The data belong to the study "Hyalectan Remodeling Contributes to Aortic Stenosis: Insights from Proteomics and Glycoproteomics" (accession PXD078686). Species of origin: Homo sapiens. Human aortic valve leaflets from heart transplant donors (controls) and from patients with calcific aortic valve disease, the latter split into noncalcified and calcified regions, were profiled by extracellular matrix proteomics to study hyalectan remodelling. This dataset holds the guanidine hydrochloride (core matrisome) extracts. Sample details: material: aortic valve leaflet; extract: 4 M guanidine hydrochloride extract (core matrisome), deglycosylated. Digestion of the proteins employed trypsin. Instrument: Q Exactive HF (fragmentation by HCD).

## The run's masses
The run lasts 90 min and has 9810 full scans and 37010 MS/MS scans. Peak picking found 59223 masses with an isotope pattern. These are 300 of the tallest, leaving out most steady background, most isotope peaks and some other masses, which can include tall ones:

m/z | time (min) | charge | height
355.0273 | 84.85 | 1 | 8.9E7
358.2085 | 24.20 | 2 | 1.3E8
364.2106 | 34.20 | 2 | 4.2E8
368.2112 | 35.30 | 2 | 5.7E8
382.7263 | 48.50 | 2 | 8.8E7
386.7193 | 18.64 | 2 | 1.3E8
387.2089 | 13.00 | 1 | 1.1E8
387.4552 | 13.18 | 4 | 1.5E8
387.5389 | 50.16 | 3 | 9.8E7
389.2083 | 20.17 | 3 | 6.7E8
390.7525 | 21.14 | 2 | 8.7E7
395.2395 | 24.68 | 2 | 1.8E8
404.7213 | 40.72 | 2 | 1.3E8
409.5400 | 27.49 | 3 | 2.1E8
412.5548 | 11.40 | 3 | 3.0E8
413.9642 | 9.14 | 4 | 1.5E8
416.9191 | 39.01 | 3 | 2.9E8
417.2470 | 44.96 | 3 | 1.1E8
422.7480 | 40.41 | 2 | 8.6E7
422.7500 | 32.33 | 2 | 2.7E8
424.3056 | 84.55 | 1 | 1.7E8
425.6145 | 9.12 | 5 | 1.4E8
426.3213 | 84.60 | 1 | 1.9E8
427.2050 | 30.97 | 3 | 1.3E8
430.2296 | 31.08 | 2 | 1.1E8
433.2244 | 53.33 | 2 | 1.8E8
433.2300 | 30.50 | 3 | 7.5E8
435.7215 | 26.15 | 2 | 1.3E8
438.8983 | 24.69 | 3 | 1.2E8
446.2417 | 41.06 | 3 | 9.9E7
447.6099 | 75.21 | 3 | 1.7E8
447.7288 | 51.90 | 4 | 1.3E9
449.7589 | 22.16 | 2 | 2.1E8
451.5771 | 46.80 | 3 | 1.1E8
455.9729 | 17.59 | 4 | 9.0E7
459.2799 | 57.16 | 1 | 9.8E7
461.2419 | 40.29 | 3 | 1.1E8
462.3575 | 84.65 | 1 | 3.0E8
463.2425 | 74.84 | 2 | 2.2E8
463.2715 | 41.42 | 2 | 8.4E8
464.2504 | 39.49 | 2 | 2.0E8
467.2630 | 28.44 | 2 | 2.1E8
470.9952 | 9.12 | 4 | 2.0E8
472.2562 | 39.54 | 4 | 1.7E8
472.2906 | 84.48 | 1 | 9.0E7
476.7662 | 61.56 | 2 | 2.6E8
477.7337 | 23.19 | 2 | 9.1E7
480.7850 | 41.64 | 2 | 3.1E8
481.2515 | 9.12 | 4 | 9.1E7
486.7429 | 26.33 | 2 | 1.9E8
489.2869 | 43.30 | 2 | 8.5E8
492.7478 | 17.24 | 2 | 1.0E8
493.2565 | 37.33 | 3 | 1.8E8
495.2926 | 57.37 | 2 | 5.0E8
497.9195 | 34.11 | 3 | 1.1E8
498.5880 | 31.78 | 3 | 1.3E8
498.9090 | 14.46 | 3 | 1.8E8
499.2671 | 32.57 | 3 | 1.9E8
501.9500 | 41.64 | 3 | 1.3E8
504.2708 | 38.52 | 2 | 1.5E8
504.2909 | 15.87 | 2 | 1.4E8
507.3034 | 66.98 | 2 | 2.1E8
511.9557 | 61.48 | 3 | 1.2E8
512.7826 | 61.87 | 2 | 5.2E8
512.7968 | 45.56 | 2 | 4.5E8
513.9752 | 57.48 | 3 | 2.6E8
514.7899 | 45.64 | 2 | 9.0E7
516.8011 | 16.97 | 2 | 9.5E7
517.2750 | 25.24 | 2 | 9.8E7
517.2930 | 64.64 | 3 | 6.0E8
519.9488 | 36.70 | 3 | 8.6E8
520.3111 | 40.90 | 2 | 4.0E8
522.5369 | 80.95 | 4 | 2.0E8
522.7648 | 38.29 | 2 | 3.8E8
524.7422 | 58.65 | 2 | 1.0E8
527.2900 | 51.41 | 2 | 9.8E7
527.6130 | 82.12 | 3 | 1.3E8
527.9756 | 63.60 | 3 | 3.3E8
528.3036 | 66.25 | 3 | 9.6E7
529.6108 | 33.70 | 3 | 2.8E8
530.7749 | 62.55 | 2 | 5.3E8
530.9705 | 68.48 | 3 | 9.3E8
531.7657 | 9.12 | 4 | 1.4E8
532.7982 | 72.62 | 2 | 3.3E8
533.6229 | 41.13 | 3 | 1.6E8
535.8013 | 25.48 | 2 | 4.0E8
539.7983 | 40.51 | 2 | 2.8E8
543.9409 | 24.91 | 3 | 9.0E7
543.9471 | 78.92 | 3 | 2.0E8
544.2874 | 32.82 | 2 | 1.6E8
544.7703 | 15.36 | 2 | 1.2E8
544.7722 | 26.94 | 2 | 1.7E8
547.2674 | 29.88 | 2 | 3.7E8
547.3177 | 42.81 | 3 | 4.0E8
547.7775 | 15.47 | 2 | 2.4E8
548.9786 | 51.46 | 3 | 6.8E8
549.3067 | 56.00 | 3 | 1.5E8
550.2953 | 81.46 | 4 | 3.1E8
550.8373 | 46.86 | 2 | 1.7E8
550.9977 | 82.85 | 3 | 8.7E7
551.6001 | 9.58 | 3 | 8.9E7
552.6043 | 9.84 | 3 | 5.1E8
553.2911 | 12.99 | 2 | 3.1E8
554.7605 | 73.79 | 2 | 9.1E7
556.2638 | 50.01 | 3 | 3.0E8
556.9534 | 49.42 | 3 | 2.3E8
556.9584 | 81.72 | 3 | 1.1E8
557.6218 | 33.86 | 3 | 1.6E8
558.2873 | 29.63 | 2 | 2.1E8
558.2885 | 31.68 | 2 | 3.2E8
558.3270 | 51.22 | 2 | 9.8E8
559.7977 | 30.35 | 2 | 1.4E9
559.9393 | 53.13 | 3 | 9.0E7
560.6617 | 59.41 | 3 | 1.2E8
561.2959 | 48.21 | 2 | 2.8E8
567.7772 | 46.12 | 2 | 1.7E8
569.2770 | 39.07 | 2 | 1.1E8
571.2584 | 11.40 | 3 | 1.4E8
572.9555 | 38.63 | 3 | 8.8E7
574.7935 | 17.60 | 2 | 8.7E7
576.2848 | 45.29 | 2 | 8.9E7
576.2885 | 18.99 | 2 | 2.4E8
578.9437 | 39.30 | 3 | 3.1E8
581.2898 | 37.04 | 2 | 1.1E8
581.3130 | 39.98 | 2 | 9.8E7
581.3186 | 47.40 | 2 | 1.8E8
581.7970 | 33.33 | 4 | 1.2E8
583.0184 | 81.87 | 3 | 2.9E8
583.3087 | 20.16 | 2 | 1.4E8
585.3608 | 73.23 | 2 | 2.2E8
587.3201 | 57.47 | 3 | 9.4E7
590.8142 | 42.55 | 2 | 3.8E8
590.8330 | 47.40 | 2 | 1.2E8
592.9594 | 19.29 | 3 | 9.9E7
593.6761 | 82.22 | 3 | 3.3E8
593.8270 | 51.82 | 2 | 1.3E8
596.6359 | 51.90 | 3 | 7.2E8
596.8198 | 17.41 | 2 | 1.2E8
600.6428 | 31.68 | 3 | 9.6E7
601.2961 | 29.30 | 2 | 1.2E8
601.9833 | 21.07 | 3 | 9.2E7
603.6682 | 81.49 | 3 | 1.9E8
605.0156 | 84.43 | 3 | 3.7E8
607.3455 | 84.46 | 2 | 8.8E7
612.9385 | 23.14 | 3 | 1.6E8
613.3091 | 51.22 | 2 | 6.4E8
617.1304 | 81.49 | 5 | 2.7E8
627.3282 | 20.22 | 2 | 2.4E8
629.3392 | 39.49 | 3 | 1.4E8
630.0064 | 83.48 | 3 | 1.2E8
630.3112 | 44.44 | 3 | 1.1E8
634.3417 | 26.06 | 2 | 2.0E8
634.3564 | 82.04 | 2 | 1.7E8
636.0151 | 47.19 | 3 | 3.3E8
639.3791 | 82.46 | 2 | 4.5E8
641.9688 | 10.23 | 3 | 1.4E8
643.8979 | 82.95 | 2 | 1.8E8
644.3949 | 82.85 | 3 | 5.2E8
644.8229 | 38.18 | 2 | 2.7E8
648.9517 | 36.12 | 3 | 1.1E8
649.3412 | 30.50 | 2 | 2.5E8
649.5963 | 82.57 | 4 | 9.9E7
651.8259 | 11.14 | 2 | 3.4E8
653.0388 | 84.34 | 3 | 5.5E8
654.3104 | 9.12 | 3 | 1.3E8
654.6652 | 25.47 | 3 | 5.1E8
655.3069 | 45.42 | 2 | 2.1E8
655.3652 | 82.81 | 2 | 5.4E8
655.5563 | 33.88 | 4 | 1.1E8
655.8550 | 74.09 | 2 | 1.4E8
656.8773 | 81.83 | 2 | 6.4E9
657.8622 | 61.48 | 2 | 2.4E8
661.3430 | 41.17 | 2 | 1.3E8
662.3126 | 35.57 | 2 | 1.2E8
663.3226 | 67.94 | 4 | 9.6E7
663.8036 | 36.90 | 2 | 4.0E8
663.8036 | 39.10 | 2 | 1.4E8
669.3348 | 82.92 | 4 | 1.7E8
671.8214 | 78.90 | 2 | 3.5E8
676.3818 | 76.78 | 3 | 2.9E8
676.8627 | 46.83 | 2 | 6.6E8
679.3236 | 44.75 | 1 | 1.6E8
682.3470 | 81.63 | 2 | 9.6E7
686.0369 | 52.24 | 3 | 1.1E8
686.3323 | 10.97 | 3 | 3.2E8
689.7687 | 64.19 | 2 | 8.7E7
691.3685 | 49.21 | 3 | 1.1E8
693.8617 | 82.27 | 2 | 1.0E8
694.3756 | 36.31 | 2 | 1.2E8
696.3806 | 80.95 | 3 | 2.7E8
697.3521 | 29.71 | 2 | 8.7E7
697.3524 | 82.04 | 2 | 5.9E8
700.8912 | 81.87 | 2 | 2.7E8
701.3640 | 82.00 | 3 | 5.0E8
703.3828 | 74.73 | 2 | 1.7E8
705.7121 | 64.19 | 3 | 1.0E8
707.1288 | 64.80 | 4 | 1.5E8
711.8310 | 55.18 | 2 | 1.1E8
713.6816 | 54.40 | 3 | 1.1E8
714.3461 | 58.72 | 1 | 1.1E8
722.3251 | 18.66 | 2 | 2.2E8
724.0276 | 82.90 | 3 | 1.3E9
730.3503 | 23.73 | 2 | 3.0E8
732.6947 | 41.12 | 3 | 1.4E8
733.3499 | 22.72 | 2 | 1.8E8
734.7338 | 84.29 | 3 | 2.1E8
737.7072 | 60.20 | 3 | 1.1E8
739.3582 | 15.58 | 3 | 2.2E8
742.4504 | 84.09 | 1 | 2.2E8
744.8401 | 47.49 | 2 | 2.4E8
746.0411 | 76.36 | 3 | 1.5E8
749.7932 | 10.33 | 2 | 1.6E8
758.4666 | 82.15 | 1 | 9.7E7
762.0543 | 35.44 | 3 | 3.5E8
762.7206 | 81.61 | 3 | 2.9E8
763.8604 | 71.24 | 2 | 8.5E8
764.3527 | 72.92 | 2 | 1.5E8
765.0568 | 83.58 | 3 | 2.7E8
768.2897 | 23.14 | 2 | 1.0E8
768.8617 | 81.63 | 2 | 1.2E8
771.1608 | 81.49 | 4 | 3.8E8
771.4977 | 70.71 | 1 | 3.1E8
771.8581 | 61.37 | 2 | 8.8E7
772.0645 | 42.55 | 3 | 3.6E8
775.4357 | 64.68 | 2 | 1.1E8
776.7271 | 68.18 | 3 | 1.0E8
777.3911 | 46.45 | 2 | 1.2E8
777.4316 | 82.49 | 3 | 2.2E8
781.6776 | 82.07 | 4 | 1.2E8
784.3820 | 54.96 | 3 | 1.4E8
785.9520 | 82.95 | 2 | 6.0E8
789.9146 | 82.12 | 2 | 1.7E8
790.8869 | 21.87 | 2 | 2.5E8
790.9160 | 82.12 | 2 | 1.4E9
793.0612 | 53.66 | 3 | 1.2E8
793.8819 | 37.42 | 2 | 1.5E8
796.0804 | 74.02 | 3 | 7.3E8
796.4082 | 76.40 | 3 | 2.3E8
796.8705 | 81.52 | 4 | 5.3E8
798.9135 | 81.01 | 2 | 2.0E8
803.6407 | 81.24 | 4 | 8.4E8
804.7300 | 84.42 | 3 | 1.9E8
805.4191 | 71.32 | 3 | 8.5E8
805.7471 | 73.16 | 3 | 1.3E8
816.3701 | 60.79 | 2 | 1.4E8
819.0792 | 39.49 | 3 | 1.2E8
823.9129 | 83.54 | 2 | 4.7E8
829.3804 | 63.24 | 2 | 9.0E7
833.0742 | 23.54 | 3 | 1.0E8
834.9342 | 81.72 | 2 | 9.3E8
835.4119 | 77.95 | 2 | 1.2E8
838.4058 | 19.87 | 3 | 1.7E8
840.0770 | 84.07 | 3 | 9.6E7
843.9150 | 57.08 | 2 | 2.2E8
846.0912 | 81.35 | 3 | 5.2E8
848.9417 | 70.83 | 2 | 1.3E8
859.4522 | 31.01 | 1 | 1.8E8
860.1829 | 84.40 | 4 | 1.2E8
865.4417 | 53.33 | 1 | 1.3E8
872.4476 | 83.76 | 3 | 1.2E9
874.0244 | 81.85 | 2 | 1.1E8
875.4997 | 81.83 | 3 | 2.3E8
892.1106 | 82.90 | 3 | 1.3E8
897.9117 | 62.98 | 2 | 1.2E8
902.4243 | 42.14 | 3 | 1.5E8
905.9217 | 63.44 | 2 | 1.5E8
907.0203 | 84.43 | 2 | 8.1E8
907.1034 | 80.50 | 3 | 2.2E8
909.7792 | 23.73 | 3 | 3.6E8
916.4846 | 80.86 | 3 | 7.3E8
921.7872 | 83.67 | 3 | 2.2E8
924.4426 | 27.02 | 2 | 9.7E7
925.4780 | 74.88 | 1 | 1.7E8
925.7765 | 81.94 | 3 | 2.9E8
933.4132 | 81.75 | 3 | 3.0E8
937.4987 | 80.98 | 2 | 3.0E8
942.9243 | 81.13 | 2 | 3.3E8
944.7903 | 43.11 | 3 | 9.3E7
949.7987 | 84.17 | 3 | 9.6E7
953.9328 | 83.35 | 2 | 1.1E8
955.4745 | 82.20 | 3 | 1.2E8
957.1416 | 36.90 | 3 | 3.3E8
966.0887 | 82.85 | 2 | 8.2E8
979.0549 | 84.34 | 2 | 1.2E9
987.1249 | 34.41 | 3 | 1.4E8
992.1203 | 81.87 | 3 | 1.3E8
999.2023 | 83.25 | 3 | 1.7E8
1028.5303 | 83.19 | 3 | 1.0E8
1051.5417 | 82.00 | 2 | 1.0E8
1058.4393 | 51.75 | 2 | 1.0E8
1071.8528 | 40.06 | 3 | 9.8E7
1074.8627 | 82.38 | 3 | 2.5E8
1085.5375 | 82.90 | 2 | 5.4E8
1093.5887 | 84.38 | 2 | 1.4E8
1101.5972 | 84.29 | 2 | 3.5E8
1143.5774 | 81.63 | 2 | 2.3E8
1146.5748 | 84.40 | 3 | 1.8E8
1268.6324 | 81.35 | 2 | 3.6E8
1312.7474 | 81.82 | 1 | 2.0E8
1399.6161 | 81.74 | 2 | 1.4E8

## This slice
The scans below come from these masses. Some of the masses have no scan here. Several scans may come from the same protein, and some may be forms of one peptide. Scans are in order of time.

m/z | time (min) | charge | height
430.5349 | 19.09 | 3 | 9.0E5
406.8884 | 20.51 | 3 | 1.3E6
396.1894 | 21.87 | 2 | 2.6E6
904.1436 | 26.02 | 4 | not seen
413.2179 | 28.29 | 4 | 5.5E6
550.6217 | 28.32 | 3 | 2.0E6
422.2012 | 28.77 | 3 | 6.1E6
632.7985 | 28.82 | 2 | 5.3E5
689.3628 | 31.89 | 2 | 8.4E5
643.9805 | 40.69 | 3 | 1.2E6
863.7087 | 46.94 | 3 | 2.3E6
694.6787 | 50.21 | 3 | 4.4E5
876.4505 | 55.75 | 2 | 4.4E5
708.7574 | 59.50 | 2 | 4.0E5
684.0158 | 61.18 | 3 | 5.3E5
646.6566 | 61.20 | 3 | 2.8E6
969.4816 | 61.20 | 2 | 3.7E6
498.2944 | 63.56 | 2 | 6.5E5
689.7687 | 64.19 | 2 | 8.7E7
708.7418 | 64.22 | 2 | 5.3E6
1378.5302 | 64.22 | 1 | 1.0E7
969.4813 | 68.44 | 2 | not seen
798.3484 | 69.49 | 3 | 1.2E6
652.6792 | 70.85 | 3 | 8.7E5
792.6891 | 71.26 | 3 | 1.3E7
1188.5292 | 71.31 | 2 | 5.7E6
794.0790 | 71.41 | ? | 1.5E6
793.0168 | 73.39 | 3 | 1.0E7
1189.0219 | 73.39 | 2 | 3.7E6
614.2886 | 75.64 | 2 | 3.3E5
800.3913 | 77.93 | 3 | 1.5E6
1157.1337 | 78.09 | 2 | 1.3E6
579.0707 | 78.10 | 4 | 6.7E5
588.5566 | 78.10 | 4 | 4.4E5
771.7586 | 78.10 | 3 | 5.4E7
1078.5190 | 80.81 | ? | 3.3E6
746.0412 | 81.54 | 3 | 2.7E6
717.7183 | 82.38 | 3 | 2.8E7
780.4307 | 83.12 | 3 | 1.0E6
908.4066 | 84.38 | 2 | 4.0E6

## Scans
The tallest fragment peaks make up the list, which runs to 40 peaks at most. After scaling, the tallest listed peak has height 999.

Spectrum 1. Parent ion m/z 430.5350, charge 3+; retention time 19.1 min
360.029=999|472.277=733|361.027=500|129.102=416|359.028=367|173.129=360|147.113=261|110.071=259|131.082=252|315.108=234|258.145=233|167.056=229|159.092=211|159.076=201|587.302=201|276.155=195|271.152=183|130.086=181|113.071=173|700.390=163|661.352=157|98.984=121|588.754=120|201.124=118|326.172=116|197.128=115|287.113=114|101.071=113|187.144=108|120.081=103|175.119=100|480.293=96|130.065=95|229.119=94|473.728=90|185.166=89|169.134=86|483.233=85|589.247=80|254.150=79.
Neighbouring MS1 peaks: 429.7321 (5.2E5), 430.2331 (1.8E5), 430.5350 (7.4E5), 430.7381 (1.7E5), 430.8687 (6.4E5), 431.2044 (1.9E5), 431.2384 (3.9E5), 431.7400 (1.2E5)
Ions assigned: 159.092 W immonium; 175.119 y1+; 201.124 a2+; 229.119 b2+; 473.728 y7++; 588.754 y9++
ID: LDN(+0.98)NWGREER
Reliability: 25%
Runners-up: DISTNYYASQK (confidence 10%); anything else (confidence 65%)
From: Galectin-3 (LGALS3, P17931), if the peptide is right

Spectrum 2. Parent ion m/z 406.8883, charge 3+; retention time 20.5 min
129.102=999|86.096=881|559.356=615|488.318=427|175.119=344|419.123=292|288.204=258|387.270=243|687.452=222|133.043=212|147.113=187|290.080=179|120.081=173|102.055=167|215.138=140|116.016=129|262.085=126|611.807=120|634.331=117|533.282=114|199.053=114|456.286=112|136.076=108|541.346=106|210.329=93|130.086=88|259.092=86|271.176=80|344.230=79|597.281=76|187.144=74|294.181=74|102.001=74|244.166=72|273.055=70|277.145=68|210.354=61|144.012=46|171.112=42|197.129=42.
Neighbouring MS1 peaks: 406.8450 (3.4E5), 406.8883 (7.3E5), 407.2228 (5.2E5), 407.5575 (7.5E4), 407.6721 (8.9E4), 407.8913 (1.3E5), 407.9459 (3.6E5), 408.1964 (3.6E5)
Ions assigned: 86.096 L/I immonium; 102.055 E immonium; 133.043 a1+; 175.119 y1+; 259.092 int EE; 262.085 a2+; 271.176 y2-NH3+; 288.204 y2+; 290.080 b2+; 344.230 y6++; 387.270 y3+; 419.123 b3+; 456.286 y8-H2O++; 488.318 y4+; 541.346 y5-H2O+; 559.356 y5+; 687.452 y6+
ID: C(+57.02)EEIKATVIR
Reliability: 99%

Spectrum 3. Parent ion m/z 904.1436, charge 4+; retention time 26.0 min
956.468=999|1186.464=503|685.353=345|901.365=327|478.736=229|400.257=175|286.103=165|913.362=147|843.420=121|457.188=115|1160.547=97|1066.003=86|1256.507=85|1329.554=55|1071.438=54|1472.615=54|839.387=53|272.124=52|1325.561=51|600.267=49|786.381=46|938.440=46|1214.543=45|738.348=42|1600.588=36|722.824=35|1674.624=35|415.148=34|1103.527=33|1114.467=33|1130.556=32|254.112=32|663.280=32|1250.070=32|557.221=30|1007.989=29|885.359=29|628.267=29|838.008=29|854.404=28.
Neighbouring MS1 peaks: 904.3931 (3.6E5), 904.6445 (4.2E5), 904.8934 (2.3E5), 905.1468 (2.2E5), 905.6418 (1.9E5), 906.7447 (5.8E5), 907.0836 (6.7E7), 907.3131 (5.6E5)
Ions assigned: 254.112 int GTP(+15.99)-H2O; 272.124 int GTP(+15.99); 286.103 int P(+15.99)GD; 400.257 y4+; 415.148 int DGEP(+15.99); 478.736 y10++; 557.221 int P(+15.99)GTP(+15.99)GD; 600.267 b6+; 628.267 int P(+15.99)GRDGE; 685.353 y7+; 843.420 y9+; 901.365 b9+; 938.440 y10-H2O+; 956.468 y10+; 1071.438 b11+; 1103.527 y11+; 1160.547 y12+; 1186.464 b12+; 1214.543 y25++; 1329.554 b27++; 1600.588 b16+
ID: DGTP(+15.99)GRDGEP(+15.99)GDP(+15.99)GEDGKP(+15.99)GDTGPQGFP(+15.99)GTP(+15.99)GDVGPK
Reliability: 30%
Runners-up: anything else (confidence 70%)
From: Collagen alpha-1(XVIII) chain (COL18A1, P39060), if the peptide is right

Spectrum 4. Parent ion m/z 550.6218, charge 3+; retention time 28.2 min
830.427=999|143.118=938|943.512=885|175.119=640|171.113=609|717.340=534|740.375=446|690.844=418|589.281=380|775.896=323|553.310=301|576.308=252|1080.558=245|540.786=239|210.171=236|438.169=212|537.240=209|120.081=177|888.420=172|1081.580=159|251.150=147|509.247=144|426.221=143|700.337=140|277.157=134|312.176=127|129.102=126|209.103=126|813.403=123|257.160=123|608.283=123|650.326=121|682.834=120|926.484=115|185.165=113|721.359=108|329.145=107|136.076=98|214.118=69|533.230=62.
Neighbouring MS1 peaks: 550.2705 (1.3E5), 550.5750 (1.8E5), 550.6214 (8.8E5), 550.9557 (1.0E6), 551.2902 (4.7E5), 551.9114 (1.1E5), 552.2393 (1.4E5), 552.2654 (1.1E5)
Ions assigned: 136.076 Y immonium; 143.118 a2+; 171.113 b2+; 175.119 y1+; 209.103 int AH; 214.118 int VN; 251.150 int HL; 312.176 y2+; 329.145 int VND; 426.221 y3+; 438.169 int NDAH; 540.786 y8++; 576.308 y9++; 589.281 y4+; 690.844 y11++; 717.340 y5+; 740.375 y12++; 775.896 y13++; 813.403 y6-NH3+; 830.427 y6+; 926.484 y7-NH3+; 943.512 y7+; 1080.558 y8+
ID: VAVNDAHLLQYNHR
Reliability: 99%
From: Galectin-3 (LGALS3, P17931)

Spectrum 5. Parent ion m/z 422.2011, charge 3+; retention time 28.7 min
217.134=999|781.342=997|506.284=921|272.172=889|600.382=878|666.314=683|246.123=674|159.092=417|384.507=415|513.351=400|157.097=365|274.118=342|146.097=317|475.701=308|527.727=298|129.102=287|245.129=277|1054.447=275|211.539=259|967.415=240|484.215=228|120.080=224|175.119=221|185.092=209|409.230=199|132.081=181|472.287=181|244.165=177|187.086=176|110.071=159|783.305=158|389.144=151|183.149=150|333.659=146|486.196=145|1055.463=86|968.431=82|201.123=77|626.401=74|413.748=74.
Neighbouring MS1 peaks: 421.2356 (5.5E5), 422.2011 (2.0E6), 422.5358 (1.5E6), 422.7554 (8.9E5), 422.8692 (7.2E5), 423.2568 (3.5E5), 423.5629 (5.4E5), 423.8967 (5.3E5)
Ions assigned: 110.071 H immonium; 157.097 int PS-CO; 159.092 W immonium; 175.119 y1+; 183.149 a2+; 185.092 int PS; 245.129 y4-NH3++; 246.123 int SW-CO; 272.172 y2+; 274.118 int SW; 333.659 y5++; 384.507 y9+++; 389.144 int SWD; 409.230 y3+; 475.701 y7-NH3++; 484.215 y7++; 486.196 int PSWD; 506.284 y4+; 527.727 y8++; 666.314 y5+; 781.342 y6+; 967.415 y7+; 1054.447 y8+
ID: LPSWDC(+57.02)PHPR
Reliability: 99%
From: CCN family member 5 (CCN5, O76076)

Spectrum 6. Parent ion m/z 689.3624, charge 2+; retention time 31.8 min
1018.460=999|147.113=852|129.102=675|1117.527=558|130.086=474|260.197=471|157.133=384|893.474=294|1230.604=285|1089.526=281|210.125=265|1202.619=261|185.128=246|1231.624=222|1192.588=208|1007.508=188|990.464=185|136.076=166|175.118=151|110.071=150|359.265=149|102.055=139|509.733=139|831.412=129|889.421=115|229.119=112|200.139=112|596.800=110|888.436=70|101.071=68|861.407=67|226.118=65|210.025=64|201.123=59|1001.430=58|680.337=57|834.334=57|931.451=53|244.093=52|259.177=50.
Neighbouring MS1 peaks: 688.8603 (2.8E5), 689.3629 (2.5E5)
Ions assigned: no ion series assigned
ID: none found

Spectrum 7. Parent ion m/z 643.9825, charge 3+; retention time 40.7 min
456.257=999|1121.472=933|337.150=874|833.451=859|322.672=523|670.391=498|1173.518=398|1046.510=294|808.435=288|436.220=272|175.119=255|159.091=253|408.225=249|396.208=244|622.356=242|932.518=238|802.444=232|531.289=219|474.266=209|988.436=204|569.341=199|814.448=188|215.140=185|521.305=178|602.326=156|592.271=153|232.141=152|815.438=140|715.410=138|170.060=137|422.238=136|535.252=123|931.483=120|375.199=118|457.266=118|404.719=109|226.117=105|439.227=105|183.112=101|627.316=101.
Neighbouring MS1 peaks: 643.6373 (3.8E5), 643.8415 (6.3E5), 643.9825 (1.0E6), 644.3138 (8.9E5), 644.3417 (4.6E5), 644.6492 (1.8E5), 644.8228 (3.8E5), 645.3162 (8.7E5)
Ions assigned: 175.119 y1+; 232.141 y2+; 322.672 y6++; 456.257 y4-H2O+; 474.266 y4+; 531.289 y5+; 535.252 b6+; 592.271 b7+; 627.316 y6-NH3+; 814.448 y8+; 988.436 b11+; 1173.518 b13+
ID: GPP(+15.99)GPP(+15.99)GPP(+15.99)GEQGLP(+15.99)GLEGR
Reliability: 55%
Runners-up: anything else (confidence 45%)
From: Collagen alpha-3(V) chain (COL5A3, P25940), if the peptide is right

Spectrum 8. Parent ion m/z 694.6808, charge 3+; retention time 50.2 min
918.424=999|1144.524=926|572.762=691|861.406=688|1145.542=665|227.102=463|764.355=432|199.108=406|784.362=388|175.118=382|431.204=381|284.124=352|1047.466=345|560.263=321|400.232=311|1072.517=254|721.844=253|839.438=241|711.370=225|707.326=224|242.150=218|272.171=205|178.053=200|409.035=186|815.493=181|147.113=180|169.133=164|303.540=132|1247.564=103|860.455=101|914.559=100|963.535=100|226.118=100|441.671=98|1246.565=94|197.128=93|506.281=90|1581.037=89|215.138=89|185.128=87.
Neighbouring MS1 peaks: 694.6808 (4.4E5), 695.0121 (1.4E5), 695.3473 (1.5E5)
Ions assigned: 169.133 int VP-CO; 175.118 y1+; 185.128 b2+; 197.128 int VP; 199.108 int PE-CO; 226.118 int PQ; 227.102 int PE; 242.150 b3+; 284.124 int PEG; 400.232 y3+; 431.204 y7++; 560.263 y4+; 572.762 y10++; 707.326 y5+; 711.370 b8+; 764.355 y6+; 839.438 b10+; 861.406 y7+; 918.424 y8+; 1047.466 y9+; 1144.524 y10+
ID: ALGVQGGQAGVPEGPGFC(+57.02)PQR
Reliability: 99%
From: Collagen alpha-3(V) chain (COL5A3, P25940)

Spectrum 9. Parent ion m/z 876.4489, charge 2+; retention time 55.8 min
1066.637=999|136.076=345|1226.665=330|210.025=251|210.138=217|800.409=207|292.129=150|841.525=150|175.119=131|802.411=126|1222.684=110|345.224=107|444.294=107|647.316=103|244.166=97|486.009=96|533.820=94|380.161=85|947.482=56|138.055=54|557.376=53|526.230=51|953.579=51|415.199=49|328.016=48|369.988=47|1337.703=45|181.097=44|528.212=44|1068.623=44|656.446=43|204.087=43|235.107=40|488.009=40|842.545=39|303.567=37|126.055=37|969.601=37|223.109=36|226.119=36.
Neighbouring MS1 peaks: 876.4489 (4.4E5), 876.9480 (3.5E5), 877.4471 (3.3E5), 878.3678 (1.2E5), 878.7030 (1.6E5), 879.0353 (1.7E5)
Ions assigned: 136.076 Y immonium; 175.119 y1+; 226.119 int PQ; 235.107 b2+; 292.129 int YQ; 345.224 y3+; 380.161 b3-H2O+; 444.294 y4+; 526.230 b4+; 533.820 y10++; 557.376 y5+; 656.446 y6+; 841.525 y8+; 1066.637 y10+; 1226.665 y11+; 1337.703 y12-NH3+
ID: FSYQC(+57.02)PQGQVIVAVR
Reliability: 99%
From: Dermatopontin (DPT, Q07507)

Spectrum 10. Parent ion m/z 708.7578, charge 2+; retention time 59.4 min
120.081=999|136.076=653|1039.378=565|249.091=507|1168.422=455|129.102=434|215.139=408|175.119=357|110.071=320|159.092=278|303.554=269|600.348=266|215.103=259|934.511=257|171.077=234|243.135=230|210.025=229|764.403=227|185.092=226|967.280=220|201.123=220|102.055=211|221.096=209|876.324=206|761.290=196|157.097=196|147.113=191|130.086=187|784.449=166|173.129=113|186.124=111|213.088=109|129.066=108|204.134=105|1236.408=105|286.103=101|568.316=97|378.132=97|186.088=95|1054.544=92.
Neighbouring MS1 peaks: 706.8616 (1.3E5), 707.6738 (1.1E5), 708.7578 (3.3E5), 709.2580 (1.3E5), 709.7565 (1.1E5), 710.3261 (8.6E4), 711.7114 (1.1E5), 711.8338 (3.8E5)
Ions assigned: 102.055 E immonium; 120.081 F immonium; 136.076 Y immonium; 185.092 b2-CH4SO+; 186.088 int AN; 215.103 y2-NH3+; 221.096 a2+; 249.091 b2+; 378.132 b3+; 761.290 y6+; 876.324 y7+; 967.280 b7+; 1039.378 y8+; 1168.422 y9+
ID: M(+15.99)TEYDC(+57.02)EFANV plus a sodium ion in place of a proton (+21.982 Da), site not determined
Reliability: 90%
From: Dermatopontin (DPT, Q07507)

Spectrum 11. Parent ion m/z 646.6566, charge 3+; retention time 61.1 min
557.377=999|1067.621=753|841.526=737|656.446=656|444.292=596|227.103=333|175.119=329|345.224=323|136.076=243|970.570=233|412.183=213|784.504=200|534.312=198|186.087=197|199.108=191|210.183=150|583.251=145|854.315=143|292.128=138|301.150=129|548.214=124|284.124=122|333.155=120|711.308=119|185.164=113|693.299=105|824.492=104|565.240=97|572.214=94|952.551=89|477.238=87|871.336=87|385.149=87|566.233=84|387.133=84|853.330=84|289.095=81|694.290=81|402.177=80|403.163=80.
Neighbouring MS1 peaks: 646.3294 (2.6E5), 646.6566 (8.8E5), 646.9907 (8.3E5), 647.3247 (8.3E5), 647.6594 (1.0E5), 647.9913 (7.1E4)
Compared with scan 9, the neutral mass is about 186.06 Da heavier. Recurring here: scan 9's y1+, y3+, y4+, y5+, y6+ and y8+.
Ions assigned: 136.076 Y immonium; 175.119 y1+; 186.087 b2+; 199.108 int PQ(+0.98)-CO; 227.103 int PQ(+0.98); 284.124 int PQ(+0.98)G; 289.095 int QC(+57.02); 292.128 int YQ; 333.155 b3+; 345.224 y3+; 387.133 int C(+57.02)PQ(+0.98); 402.177 b4-H2O+; 403.163 b4-NH3+; 412.183 int PQ(+0.98)GQ; 444.292 y4+; 534.312 y10++; 557.377 y5+; 565.240 b5-H2O+; 583.251 b5+; 656.446 y6+; 693.299 b6-H2O+; 694.290 b6-NH3+; 711.308 b6+; 784.504 y7+; 824.492 y8-NH3+; 841.526 y8+; 853.330 b7-H2O+; 854.315 b7-NH3+; 871.336 b7+; 970.570 y9+; 1067.621 y10+
ID: QGFSYQC(+57.02)PQ(+0.98)GQVIVAVR
Reliability: 99%
From: Dermatopontin (DPT, Q07507)

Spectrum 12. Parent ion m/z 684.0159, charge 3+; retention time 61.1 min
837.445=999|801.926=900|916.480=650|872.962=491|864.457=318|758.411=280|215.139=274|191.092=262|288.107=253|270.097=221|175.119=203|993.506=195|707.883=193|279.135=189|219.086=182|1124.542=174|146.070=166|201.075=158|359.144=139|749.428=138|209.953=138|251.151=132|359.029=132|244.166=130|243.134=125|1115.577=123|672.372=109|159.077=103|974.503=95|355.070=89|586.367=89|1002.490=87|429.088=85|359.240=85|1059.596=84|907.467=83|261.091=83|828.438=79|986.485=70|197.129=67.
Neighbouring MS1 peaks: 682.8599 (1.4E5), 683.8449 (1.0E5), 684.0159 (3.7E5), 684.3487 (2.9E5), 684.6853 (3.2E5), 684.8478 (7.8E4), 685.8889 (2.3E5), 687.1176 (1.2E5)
Ions assigned: 159.077 int SA; 175.119 y1+; 215.139 int EL-CO; 243.134 int EL; 672.372 y11++; 707.883 y12++; 758.411 y13++; 801.926 y14++; 828.438 y15-H2O++; 837.445 y15++; 864.457 y16-NH3++; 872.962 y16++; 907.467 y17-H2O++; 916.480 y17++; 986.485 y8-NH3+
ID: N(+0.98)TSAASTAQLVEATEELRR at M+2
Reliability: 85%
Runners-up: anything else (confidence 15%)
From: Laminin subunit beta-2 (LAMB2, P55268)

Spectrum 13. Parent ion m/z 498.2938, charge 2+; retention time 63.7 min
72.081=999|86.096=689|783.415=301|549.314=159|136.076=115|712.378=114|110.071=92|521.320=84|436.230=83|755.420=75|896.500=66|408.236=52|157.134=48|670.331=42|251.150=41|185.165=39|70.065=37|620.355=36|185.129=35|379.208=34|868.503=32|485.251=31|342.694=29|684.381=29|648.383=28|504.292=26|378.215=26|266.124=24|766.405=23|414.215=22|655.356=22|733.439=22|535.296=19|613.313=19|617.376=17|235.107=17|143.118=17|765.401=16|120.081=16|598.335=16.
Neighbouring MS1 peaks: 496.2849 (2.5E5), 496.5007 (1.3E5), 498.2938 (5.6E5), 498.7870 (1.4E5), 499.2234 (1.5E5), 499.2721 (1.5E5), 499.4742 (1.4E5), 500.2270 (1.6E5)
Ions assigned: 86.096 L/I immonium; 120.081 F immonium; 235.107 b2+; 379.208 y3+; 504.292 b4+; 617.376 b5+
ID: FSLRLFGR
Reliability: 95%
From: Isoform 5 of Myocardial zonula adherens protein (MYZAP, P0CAP1-5)

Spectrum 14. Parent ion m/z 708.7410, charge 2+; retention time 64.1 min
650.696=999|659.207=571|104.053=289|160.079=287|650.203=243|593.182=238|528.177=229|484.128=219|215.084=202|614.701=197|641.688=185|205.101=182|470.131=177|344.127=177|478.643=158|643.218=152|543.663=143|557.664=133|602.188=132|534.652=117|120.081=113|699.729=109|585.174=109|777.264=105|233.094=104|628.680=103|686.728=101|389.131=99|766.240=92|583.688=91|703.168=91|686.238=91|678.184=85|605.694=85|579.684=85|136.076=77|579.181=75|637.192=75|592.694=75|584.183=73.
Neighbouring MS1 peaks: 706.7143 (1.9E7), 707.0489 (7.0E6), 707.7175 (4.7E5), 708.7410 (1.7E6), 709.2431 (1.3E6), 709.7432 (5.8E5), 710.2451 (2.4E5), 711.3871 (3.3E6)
Ions assigned: 104.053 M immonium; 120.081 F immonium; 136.076 Y immonium; 205.101 a2+; 215.084 b2-H2O+; 233.094 b2+; 344.127 b3-H2O+; 699.729 precursor-H2O++; 777.264 y6+
ID: MTEYDC(+57.02)EFANV, carrying a calcium ion in place of two protons (+37.947 Da) at an undetermined site
Reliability: 40%
Runners-up: anything else (confidence 60%)
From: Dermatopontin (DPT, Q07507), if the peptide is right

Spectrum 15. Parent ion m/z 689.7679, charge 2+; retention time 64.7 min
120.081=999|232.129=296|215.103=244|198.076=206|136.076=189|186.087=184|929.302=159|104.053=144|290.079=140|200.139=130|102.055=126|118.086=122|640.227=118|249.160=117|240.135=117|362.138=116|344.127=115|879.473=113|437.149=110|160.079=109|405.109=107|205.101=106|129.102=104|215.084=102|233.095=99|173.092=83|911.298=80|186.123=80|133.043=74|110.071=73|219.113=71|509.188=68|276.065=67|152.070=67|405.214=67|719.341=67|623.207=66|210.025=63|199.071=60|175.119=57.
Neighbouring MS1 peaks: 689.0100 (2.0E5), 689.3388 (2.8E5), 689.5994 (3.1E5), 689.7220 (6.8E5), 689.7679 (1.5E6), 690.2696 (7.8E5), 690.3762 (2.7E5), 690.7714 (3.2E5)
Ions assigned: 102.055 E immonium; 104.053 M immonium; 118.086 y1+; 120.081 F immonium; 133.043 C(cam) immonium; 136.076 Y immonium; 186.087 int AN; 205.101 a2+; 215.084 b2-H2O+; 215.103 y2-NH3+; 219.113 int FA; 232.129 y2+; 233.095 b2+; 276.065 int DC(+57.02); 290.079 int C(+57.02)E; 344.127 b3-H2O+; 362.138 b3+; 405.109 int DC(+57.02)E; 437.149 int C(+57.02)EF; 509.188 int TEYD; 640.227 b5+; 911.298 b7-H2O+; 929.302 b7+
ID: MTEYDC(+57.02)EFANV
Reliability: 99%
From: Dermatopontin (DPT, Q07507)

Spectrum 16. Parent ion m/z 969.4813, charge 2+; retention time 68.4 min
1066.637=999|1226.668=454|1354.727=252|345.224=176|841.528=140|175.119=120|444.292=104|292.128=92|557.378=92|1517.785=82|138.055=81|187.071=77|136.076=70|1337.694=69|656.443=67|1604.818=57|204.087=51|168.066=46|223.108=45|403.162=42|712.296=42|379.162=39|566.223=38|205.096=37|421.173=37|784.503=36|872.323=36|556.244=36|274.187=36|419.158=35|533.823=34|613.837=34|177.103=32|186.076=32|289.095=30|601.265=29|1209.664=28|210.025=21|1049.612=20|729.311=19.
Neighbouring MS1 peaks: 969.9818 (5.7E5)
The same neutral mass as scan 11, at another charge, but 7 min later. A modification may sit on another residue here, which would move the fragments between the two sites. Recurring here: scan 11's y1+, y3+, y4+, y5+, y6+, y7+ and y8+.
Ions assigned: 136.076 Y immonium; 175.119 y1+; 177.103 int GF-CO; 187.071 b2+; 205.096 int GF; 274.187 y2+; 289.095 int QC(+57.02); 292.128 int YQ; 345.224 y3+; 379.162 int SYQ; 403.162 b4-H2O+; 421.173 b4+; 444.292 y4+; 533.823 y10++; 557.378 y5+; 566.223 b5-H2O+; 613.837 y11++; 656.443 y6+; 712.296 b6+; 784.503 y7+; 841.528 y8+; 872.323 b7+; 1049.612 y10-NH3+; 1066.637 y10+; 1226.668 y11+; 1337.694 y12-NH3+; 1354.727 y12+; 1517.785 y13+; 1604.818 y14+
ID: Q(+0.98)GFSYQC(+57.02)PQGQVIVAVR
Reliability: 99%
From: Dermatopontin (DPT, Q07507)

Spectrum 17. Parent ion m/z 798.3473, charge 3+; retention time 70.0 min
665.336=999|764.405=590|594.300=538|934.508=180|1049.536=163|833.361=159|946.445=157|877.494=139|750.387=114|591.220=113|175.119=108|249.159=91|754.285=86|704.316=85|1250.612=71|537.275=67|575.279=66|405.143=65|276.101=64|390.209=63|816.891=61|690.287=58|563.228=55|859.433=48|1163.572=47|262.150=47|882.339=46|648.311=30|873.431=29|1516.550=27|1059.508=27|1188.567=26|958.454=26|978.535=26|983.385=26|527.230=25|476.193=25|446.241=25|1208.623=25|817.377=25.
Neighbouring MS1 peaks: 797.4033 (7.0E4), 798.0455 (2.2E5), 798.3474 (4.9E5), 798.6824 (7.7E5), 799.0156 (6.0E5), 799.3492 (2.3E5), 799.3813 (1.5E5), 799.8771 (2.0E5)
Ions assigned: 175.119 y1+; 262.150 y2+; 276.101 b3+; 390.209 y3+; 405.143 b4+; 537.275 y4+; 563.228 a5+; 591.220 b5+; 594.300 y5+; 648.311 y6-NH3+; 665.336 y6+; 690.287 b6-CH4SO+; 754.285 b6+; 764.405 y7+; 877.494 y8+; 882.339 b7+; 934.508 y9+; 983.385 b8+; 1049.536 y10+; 1163.572 y11+; 1250.612 y12+; 1516.550 b13+
ID: AGM(+15.99)EWYQTC(+57.02)SNN(+0.98)GLVAGFQSR
Reliability: 98%
From: Dermatopontin (DPT, Q07507)

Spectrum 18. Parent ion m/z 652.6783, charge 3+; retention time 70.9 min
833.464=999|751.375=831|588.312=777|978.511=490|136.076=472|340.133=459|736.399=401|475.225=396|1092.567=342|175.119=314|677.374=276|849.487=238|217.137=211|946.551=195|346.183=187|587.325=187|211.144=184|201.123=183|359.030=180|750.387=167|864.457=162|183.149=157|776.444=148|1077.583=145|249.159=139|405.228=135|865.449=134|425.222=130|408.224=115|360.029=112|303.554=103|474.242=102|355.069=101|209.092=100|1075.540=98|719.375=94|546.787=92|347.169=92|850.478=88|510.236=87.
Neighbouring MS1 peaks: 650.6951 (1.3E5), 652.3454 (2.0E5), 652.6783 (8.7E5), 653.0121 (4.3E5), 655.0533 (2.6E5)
Ions assigned: 136.076 Y immonium; 175.119 y1+; 183.149 a2+; 211.144 b2+; 346.183 y3+; 408.224 int PPVN; 475.225 y4+; 588.312 y5+; 719.375 b7-NH3+; 736.399 b7+; 751.375 y6+; 849.487 b8+; 864.457 y7+; 978.511 precursor++; 1075.540 b10-NH3+; 1092.567 b10+
ID: IPPVNTNLENLYLQ(+0.98)GNR
Reliability: 50%
Runners-up: IPPVNTNLENLYLQGN(+0.98)R (confidence 45%)
From: Fibromodulin (FMOD, Q06828)

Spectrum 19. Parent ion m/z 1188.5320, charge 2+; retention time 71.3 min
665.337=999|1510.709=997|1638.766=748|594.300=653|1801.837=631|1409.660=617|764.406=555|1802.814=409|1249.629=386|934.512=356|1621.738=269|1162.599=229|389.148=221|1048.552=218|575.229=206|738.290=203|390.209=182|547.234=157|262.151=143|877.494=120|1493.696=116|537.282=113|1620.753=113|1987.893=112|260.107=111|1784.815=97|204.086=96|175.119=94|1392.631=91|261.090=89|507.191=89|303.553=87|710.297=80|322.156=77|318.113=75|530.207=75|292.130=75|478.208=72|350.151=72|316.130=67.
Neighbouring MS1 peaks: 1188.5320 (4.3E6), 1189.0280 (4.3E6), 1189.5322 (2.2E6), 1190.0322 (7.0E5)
Against scan 17, this peptide measures about 16.97 Da lighter. The peaks in common include scan 17's y2+, y3+, y4+, y5+, y6+, y7+, y8+ and y9+.
Ions assigned: 175.119 y1+; 260.107 b3+; 261.090 int ME; 262.151 y2+; 292.130 int YQ; 316.130 int EW; 318.113 int GME; 322.156 int WY-CO; 350.151 int WY; 389.148 b4+; 390.209 y3+; 478.208 int WYQ; 537.282 y4+; 547.234 a5+; 575.229 b5+; 594.300 y5+; 665.337 y6+; 710.297 a6+; 738.290 b6+; 764.406 y7+; 877.494 y8+; 934.512 y9+; 1048.552 y10+; 1162.599 y11+; 1249.629 y12+; 1392.631 y13-NH3+; 1409.660 y13+; 1510.709 y14+; 1620.753 y15-H2O+; 1621.738 y15-NH3+; 1638.766 y15+; 1784.815 y16-NH3+; 1801.837 y16+; 1987.893 y17+
ID: AGMEWYQTC(+57.02)SNNGLVAGFQSR
Reliability: 99%
From: Dermatopontin (DPT, Q07507)

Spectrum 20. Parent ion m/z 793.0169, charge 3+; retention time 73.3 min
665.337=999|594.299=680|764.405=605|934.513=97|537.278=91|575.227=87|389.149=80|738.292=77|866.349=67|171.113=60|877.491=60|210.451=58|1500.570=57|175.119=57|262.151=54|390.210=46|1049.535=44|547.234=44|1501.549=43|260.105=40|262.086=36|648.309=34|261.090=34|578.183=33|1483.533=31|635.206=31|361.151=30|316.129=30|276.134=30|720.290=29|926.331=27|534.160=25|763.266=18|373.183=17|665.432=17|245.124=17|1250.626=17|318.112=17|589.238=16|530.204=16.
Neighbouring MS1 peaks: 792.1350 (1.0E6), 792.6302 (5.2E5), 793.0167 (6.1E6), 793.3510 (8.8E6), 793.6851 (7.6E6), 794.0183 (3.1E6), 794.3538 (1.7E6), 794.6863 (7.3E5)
Compared with scan 19, this peptide measures about 0.98 Da heavier. Recurring here: scan 19's y2+, y3+, y4+, y5+, y6+, y7+, y8+ and y9+. Shifted by that mass: scan 19's y10+ to 1049.535.
Ions assigned: 171.113 int GL; 175.119 y1+; 245.124 y2-NH3+; 260.105 b3+; 261.090 int ME; 262.086 int TC(+57.02); 262.151 y2+; 276.134 int FQ; 316.129 int EW; 318.112 int GME; 361.151 a4+; 373.183 y3-NH3+; 389.149 b4+; 390.210 y3+; 537.278 y4+; 547.234 a5+; 575.227 b5+; 594.299 y5+; 648.309 y6-NH3+; 665.337 y6+; 738.292 b6+; 764.405 y7+; 866.349 b7+; 877.491 y8+; 934.513 y9+; 1049.535 y10+; 1483.533 b13-NH3+
ID: AGMEWYQTC(+57.02)SNN(+0.98)GLVAGFQSR
Reliability: 95%
From: Dermatopontin (DPT, Q07507)

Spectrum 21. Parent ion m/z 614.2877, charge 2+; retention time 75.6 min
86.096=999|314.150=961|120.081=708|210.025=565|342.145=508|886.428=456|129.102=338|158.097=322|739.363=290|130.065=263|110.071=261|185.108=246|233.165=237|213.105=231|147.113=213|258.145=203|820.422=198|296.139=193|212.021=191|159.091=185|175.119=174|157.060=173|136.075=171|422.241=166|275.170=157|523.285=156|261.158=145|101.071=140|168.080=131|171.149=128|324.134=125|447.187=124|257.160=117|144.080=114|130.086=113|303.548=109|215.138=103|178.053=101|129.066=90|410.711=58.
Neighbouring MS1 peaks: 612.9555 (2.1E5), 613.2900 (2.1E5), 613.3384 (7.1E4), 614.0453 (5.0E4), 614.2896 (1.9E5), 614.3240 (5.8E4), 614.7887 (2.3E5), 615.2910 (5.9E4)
Ions assigned: 101.071 Q immonium; 120.081 F immonium; 129.102 y1-H2O+; 130.086 y1-NH3+; 147.113 y1+; 159.091 W immonium; 257.160 y2-H2O+; 258.145 y2-NH3+; 275.170 y2+; 314.150 a2+; 324.134 b2-H2O+; 342.145 b2+; 422.241 y3+; 523.285 y4+; 739.363 y6+; 886.428 y7+
ID: (+26.02)-EWFSETFQK
Reliability: 80%
Runners-up: anything else (confidence 20%)
From: Apolipoprotein C-I (APOC1, P02654), if the peptide is right

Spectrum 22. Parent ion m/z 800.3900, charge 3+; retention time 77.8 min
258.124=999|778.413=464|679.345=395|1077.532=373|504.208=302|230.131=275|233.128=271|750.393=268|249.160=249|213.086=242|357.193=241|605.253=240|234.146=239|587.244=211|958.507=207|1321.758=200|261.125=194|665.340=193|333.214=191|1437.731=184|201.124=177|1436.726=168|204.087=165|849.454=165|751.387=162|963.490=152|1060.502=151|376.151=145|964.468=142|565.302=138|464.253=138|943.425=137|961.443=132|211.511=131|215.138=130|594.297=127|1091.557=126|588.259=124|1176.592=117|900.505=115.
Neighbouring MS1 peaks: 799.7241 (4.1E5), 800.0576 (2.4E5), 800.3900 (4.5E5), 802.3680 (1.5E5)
Ions assigned: no ion series assigned
ID: unidentified

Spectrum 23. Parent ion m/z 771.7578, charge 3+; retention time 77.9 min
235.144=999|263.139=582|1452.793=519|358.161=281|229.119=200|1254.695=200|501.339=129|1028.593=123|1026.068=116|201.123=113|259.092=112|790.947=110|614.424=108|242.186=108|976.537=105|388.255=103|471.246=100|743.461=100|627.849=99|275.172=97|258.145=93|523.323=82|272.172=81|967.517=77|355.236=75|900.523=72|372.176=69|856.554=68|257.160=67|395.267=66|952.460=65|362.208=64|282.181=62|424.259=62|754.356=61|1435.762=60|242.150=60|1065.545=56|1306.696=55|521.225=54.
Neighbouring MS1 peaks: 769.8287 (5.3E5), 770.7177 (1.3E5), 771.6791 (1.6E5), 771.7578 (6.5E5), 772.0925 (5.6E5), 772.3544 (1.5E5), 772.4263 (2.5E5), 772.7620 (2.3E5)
Ions assigned: 201.123 int VE-CO; 229.119 int VE; 235.144 a2+; 242.150 int LQ; 242.186 int LK; 257.160 y2-H2O+; 258.145 y2-NH3+; 259.092 int EE; 263.139 b2+; 275.172 y2+; 355.236 int LLQ; 358.161 int VEE; 362.208 b3+; 372.176 int EEL; 388.255 y3+; 471.246 b8-NH3++; 501.339 y4+; 521.225 int YVEE; 614.424 y5+; 627.849 y11++; 743.461 y6+; 790.947 y14++; 856.554 y7+; 967.517 y17-H2O++; 976.537 y17++; 1026.068 y18++; 1028.593 y9+; 1254.695 y11+; 1435.762 y13-NH3+; 1452.793 y13+
ID: VYVEELKPTPEGDLEILLQK
Reliability: 99%
From: Beta-lactoglobulin (LGB, P02754, Bos taurus), a common contaminant

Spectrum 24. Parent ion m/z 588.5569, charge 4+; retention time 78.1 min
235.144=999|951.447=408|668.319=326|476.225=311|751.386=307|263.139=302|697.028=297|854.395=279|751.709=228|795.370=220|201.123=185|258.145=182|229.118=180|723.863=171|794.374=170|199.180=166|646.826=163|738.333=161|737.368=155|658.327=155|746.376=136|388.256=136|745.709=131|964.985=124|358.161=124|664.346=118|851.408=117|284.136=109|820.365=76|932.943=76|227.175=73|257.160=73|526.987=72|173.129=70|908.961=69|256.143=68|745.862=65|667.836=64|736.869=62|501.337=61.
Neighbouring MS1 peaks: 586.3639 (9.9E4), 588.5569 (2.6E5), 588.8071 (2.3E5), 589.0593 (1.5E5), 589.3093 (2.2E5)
Ions assigned: 235.144 a2+; 257.160 y2-H2O+; 258.145 y2-NH3+; 263.139 b2+; 358.161 int VEE; 388.256 y3+; 501.337 y4+; 646.826 y11++; 697.028 y18+++; 736.869 y13-H2O++; 737.368 y13-NH3++; 745.862 y13++; 751.386 y19+++
ID: VYVEELKPTPEGDLEILLQK, carrying a calcium ion in place of two protons (+37.947 Da) at an undetermined site
Reliability: 40%
Runners-up: anything else (confidence 60%)
From: Beta-lactoglobulin (LGB, P02754, Bos taurus), a common contaminant, if the peptide is right

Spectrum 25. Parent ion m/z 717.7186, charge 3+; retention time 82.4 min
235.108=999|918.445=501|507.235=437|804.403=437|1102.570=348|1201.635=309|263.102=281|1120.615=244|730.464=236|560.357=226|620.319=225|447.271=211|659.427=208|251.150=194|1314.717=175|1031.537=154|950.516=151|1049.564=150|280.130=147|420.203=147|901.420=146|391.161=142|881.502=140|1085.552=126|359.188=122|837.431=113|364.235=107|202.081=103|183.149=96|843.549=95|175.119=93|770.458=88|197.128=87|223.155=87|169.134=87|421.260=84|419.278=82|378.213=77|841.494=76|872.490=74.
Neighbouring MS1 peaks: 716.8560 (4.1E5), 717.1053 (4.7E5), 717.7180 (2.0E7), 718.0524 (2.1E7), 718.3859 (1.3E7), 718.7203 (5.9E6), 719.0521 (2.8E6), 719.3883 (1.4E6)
Ions assigned: 169.134 int PV-CO; 175.119 y1+; 197.128 int PV; 202.081 int NS; 223.155 int LH-CO; 235.108 a2+; 251.150 int LH; 263.102 b2+; 359.188 y7++; 364.235 int LHL; 391.161 b3+; 420.203 y4+; 447.271 int PVLH; 507.235 y5+; 560.357 int PVLHL; 620.319 y6+; 659.427 int PVLHLV; 804.403 y8+; 837.431 b7+; 872.490 y17-NH3++; 901.420 y9-NH3+; 918.445 y9+; 950.516 b8+; 1031.537 y10+; 1049.564 b9+; 1085.552 y11-NH3+; 1102.570 y11+; 1120.615 b10+; 1201.635 y12+; 1314.717 y13+
ID: DFQPVLHLVALNSPLSGGMR
Reliability: 99%
From: Collagen alpha-1(XVIII) chain (COL18A1, P39060)

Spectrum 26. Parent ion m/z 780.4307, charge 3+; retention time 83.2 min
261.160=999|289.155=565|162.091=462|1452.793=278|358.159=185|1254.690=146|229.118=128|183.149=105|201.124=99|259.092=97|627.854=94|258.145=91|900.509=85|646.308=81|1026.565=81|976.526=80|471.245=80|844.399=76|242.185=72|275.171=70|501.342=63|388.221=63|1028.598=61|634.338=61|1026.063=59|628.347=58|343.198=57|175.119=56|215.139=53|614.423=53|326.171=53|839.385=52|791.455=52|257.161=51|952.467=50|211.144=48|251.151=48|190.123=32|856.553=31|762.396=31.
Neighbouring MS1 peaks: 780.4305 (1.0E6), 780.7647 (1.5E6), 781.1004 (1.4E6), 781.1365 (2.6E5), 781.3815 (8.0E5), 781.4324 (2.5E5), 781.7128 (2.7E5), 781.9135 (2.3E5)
Against scan 23, the neutral mass is about 26.02 Da heavier. Shared peaks include scan 23's y4+, y5+, y7+, y9+, y11+, y11++, y13+ and y18++. Moved by the same mass: scan 23's b2+ to 289.155, b3+ to 388.221.
Ions assigned: 201.124 int VE-CO; 229.118 int VE; 242.185 int LK; 257.161 y2-H2O+; 258.145 y2-NH3+; 259.092 int EE; 261.160 a2+; 275.171 y2+; 289.155 b2+; 358.159 int VEE; 388.221 b3+; 471.245 int VEEL; 501.342 y4+; 614.423 y5+; 627.854 y11++; 646.308 b5+; 856.553 y7+; 976.526 b17++; 1026.063 y18++; 1026.565 y18++ 13C; 1028.598 y9+; 1254.690 y11+; 1452.793 y13+
ID: (+26.02)-VYVEELKPTPEGDLEILLQK
Reliability: 85%
Runners-up: anything else (confidence 15%)
From: Beta-lactoglobulin (LGB, P02754, Bos taurus), a common contaminant

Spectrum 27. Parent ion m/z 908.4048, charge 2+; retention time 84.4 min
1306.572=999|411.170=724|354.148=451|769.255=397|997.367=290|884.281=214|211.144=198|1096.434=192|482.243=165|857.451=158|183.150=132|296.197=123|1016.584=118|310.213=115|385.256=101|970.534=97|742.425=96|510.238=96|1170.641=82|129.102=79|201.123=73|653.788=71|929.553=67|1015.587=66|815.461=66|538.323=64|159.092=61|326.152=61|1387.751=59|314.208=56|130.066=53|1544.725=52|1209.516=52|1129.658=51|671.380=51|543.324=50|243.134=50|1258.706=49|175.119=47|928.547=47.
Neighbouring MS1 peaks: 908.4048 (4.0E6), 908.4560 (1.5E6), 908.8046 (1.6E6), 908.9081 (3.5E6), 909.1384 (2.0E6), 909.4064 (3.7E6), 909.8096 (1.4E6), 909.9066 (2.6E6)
Ions assigned: 175.119 y1+; 183.150 int PL-CO; 211.144 int PL; 310.213 int VPL; 326.152 a3+; 354.148 b3+; 411.170 b4+; 482.243 a5+; 510.238 b5+; 538.323 int PLVLD; 653.788 y11++; 769.255 y6+; 884.281 y7+; 997.367 y8+; 1096.434 y9+; 1209.516 y10+; 1306.572 y11+
ID: C(+39.99)PLGVPLVLDGC(+57.02)GC(+57.02)C(+57.02)R
Reliability: 70%
Runners-up: anything else (confidence 30%)
From: CCN family member 5 (CCN5, O76076), if the peptide is right

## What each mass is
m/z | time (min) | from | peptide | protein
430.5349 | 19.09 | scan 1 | LDN(+0.98)NWGREER (only a guess) | LGALS3, if the peptide is right
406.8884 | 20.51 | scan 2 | C(+57.02)EEIKATVIR | -
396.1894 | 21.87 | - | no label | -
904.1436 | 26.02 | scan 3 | DGTP(+15.99)GRDGEP(+15.99)GDP(+15.99)GEDGKP(+15.99)GDTGPQGFP(+15.99)GTP(+15.99)GDVGPK (only a guess) | COL18A1, if the peptide is right
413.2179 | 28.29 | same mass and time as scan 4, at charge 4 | VAVNDAHLLQYNHR | LGALS3
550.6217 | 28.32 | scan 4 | VAVNDAHLLQYNHR | LGALS3
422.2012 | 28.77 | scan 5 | LPSWDC(+57.02)PHPR | CCN5
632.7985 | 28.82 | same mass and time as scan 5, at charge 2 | LPSWDC(+57.02)PHPR | CCN5
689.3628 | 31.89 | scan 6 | no label | -
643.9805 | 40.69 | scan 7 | GPP(+15.99)GPP(+15.99)GPP(+15.99)GEQGLP(+15.99)GLEGR (uncertain) | COL5A3, if the peptide is right
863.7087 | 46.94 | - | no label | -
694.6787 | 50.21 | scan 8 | ALGVQGGQAGVPEGPGFC(+57.02)PQR | COL5A3
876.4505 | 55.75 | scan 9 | FSYQC(+57.02)PQGQVIVAVR | DPT
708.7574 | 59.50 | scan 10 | M(+15.99)TEYDC(+57.02)EFANV plus a sodium ion in place of a proton (+21.982 Da), site not determined | DPT
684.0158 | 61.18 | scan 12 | N(+0.98)TSAASTAQLVEATEELRR at M+2 | LAMB2
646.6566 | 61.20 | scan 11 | QGFSYQC(+57.02)PQ(+0.98)GQVIVAVR | DPT
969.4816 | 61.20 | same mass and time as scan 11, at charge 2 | QGFSYQC(+57.02)PQ(+0.98)GQVIVAVR | DPT
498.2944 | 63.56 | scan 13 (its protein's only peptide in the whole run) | FSLRLFGR | MYZAP (rests on one peptide)
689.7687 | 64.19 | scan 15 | MTEYDC(+57.02)EFANV | DPT
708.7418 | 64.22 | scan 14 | MTEYDC(+57.02)EFANV and a calcium ion in place of two protons (+37.947 Da), position not fixed by the fragments (only a guess) | DPT, if the peptide is right
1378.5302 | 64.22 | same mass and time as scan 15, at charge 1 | MTEYDC(+57.02)EFANV | DPT
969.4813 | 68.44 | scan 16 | Q(+0.98)GFSYQC(+57.02)PQGQVIVAVR | DPT
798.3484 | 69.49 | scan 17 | AGM(+15.99)EWYQTC(+57.02)SNN(+0.98)GLVAGFQSR | DPT
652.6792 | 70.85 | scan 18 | IPPVNTNLENLYLQ(+0.98)GNR (site uncertain) | FMOD
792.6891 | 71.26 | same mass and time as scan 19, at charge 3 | AGMEWYQTC(+57.02)SNNGLVAGFQSR | DPT
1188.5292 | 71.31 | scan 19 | AGMEWYQTC(+57.02)SNNGLVAGFQSR | DPT
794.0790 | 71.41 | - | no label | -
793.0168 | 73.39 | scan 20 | AGMEWYQTC(+57.02)SNN(+0.98)GLVAGFQSR | DPT
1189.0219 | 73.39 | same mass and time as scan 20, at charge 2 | AGMEWYQTC(+57.02)SNN(+0.98)GLVAGFQSR | DPT
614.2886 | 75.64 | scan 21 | (+26.02)-EWFSETFQK (uncertain) | APOC1, if the peptide is right
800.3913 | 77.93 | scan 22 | no label | -
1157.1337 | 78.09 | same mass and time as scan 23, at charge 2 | VYVEELKPTPEGDLEILLQK | LGB of Bos taurus, a contaminant
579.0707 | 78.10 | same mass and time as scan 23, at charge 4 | VYVEELKPTPEGDLEILLQK | LGB of Bos taurus, a contaminant
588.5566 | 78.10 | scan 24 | VYVEELKPTPEGDLEILLQK plus a calcium ion in place of two protons (+37.947 Da), site not determined (only a guess) | LGB of Bos taurus, a contaminant, if the peptide is right
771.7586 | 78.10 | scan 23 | VYVEELKPTPEGDLEILLQK | LGB of Bos taurus, a contaminant
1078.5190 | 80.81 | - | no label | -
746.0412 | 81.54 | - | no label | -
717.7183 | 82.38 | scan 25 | DFQPVLHLVALNSPLSGGMR | COL18A1
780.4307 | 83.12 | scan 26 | (+26.02)-VYVEELKPTPEGDLEILLQK | LGB of Bos taurus, a contaminant
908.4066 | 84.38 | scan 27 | C(+39.99)PLGVPLVLDGC(+57.02)GC(+57.02)C(+57.02)R (uncertain) | CCN5, if the peptide is right

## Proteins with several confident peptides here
- Scans 9, 10, 11, 15, 16, 17, 19 and 20: 4 peptides of Dermatopontin (DPT, Q07507). These scans cover residues 44-60, 98-118 and 191-201 of its 201 residues. Scan 14 may belong here too.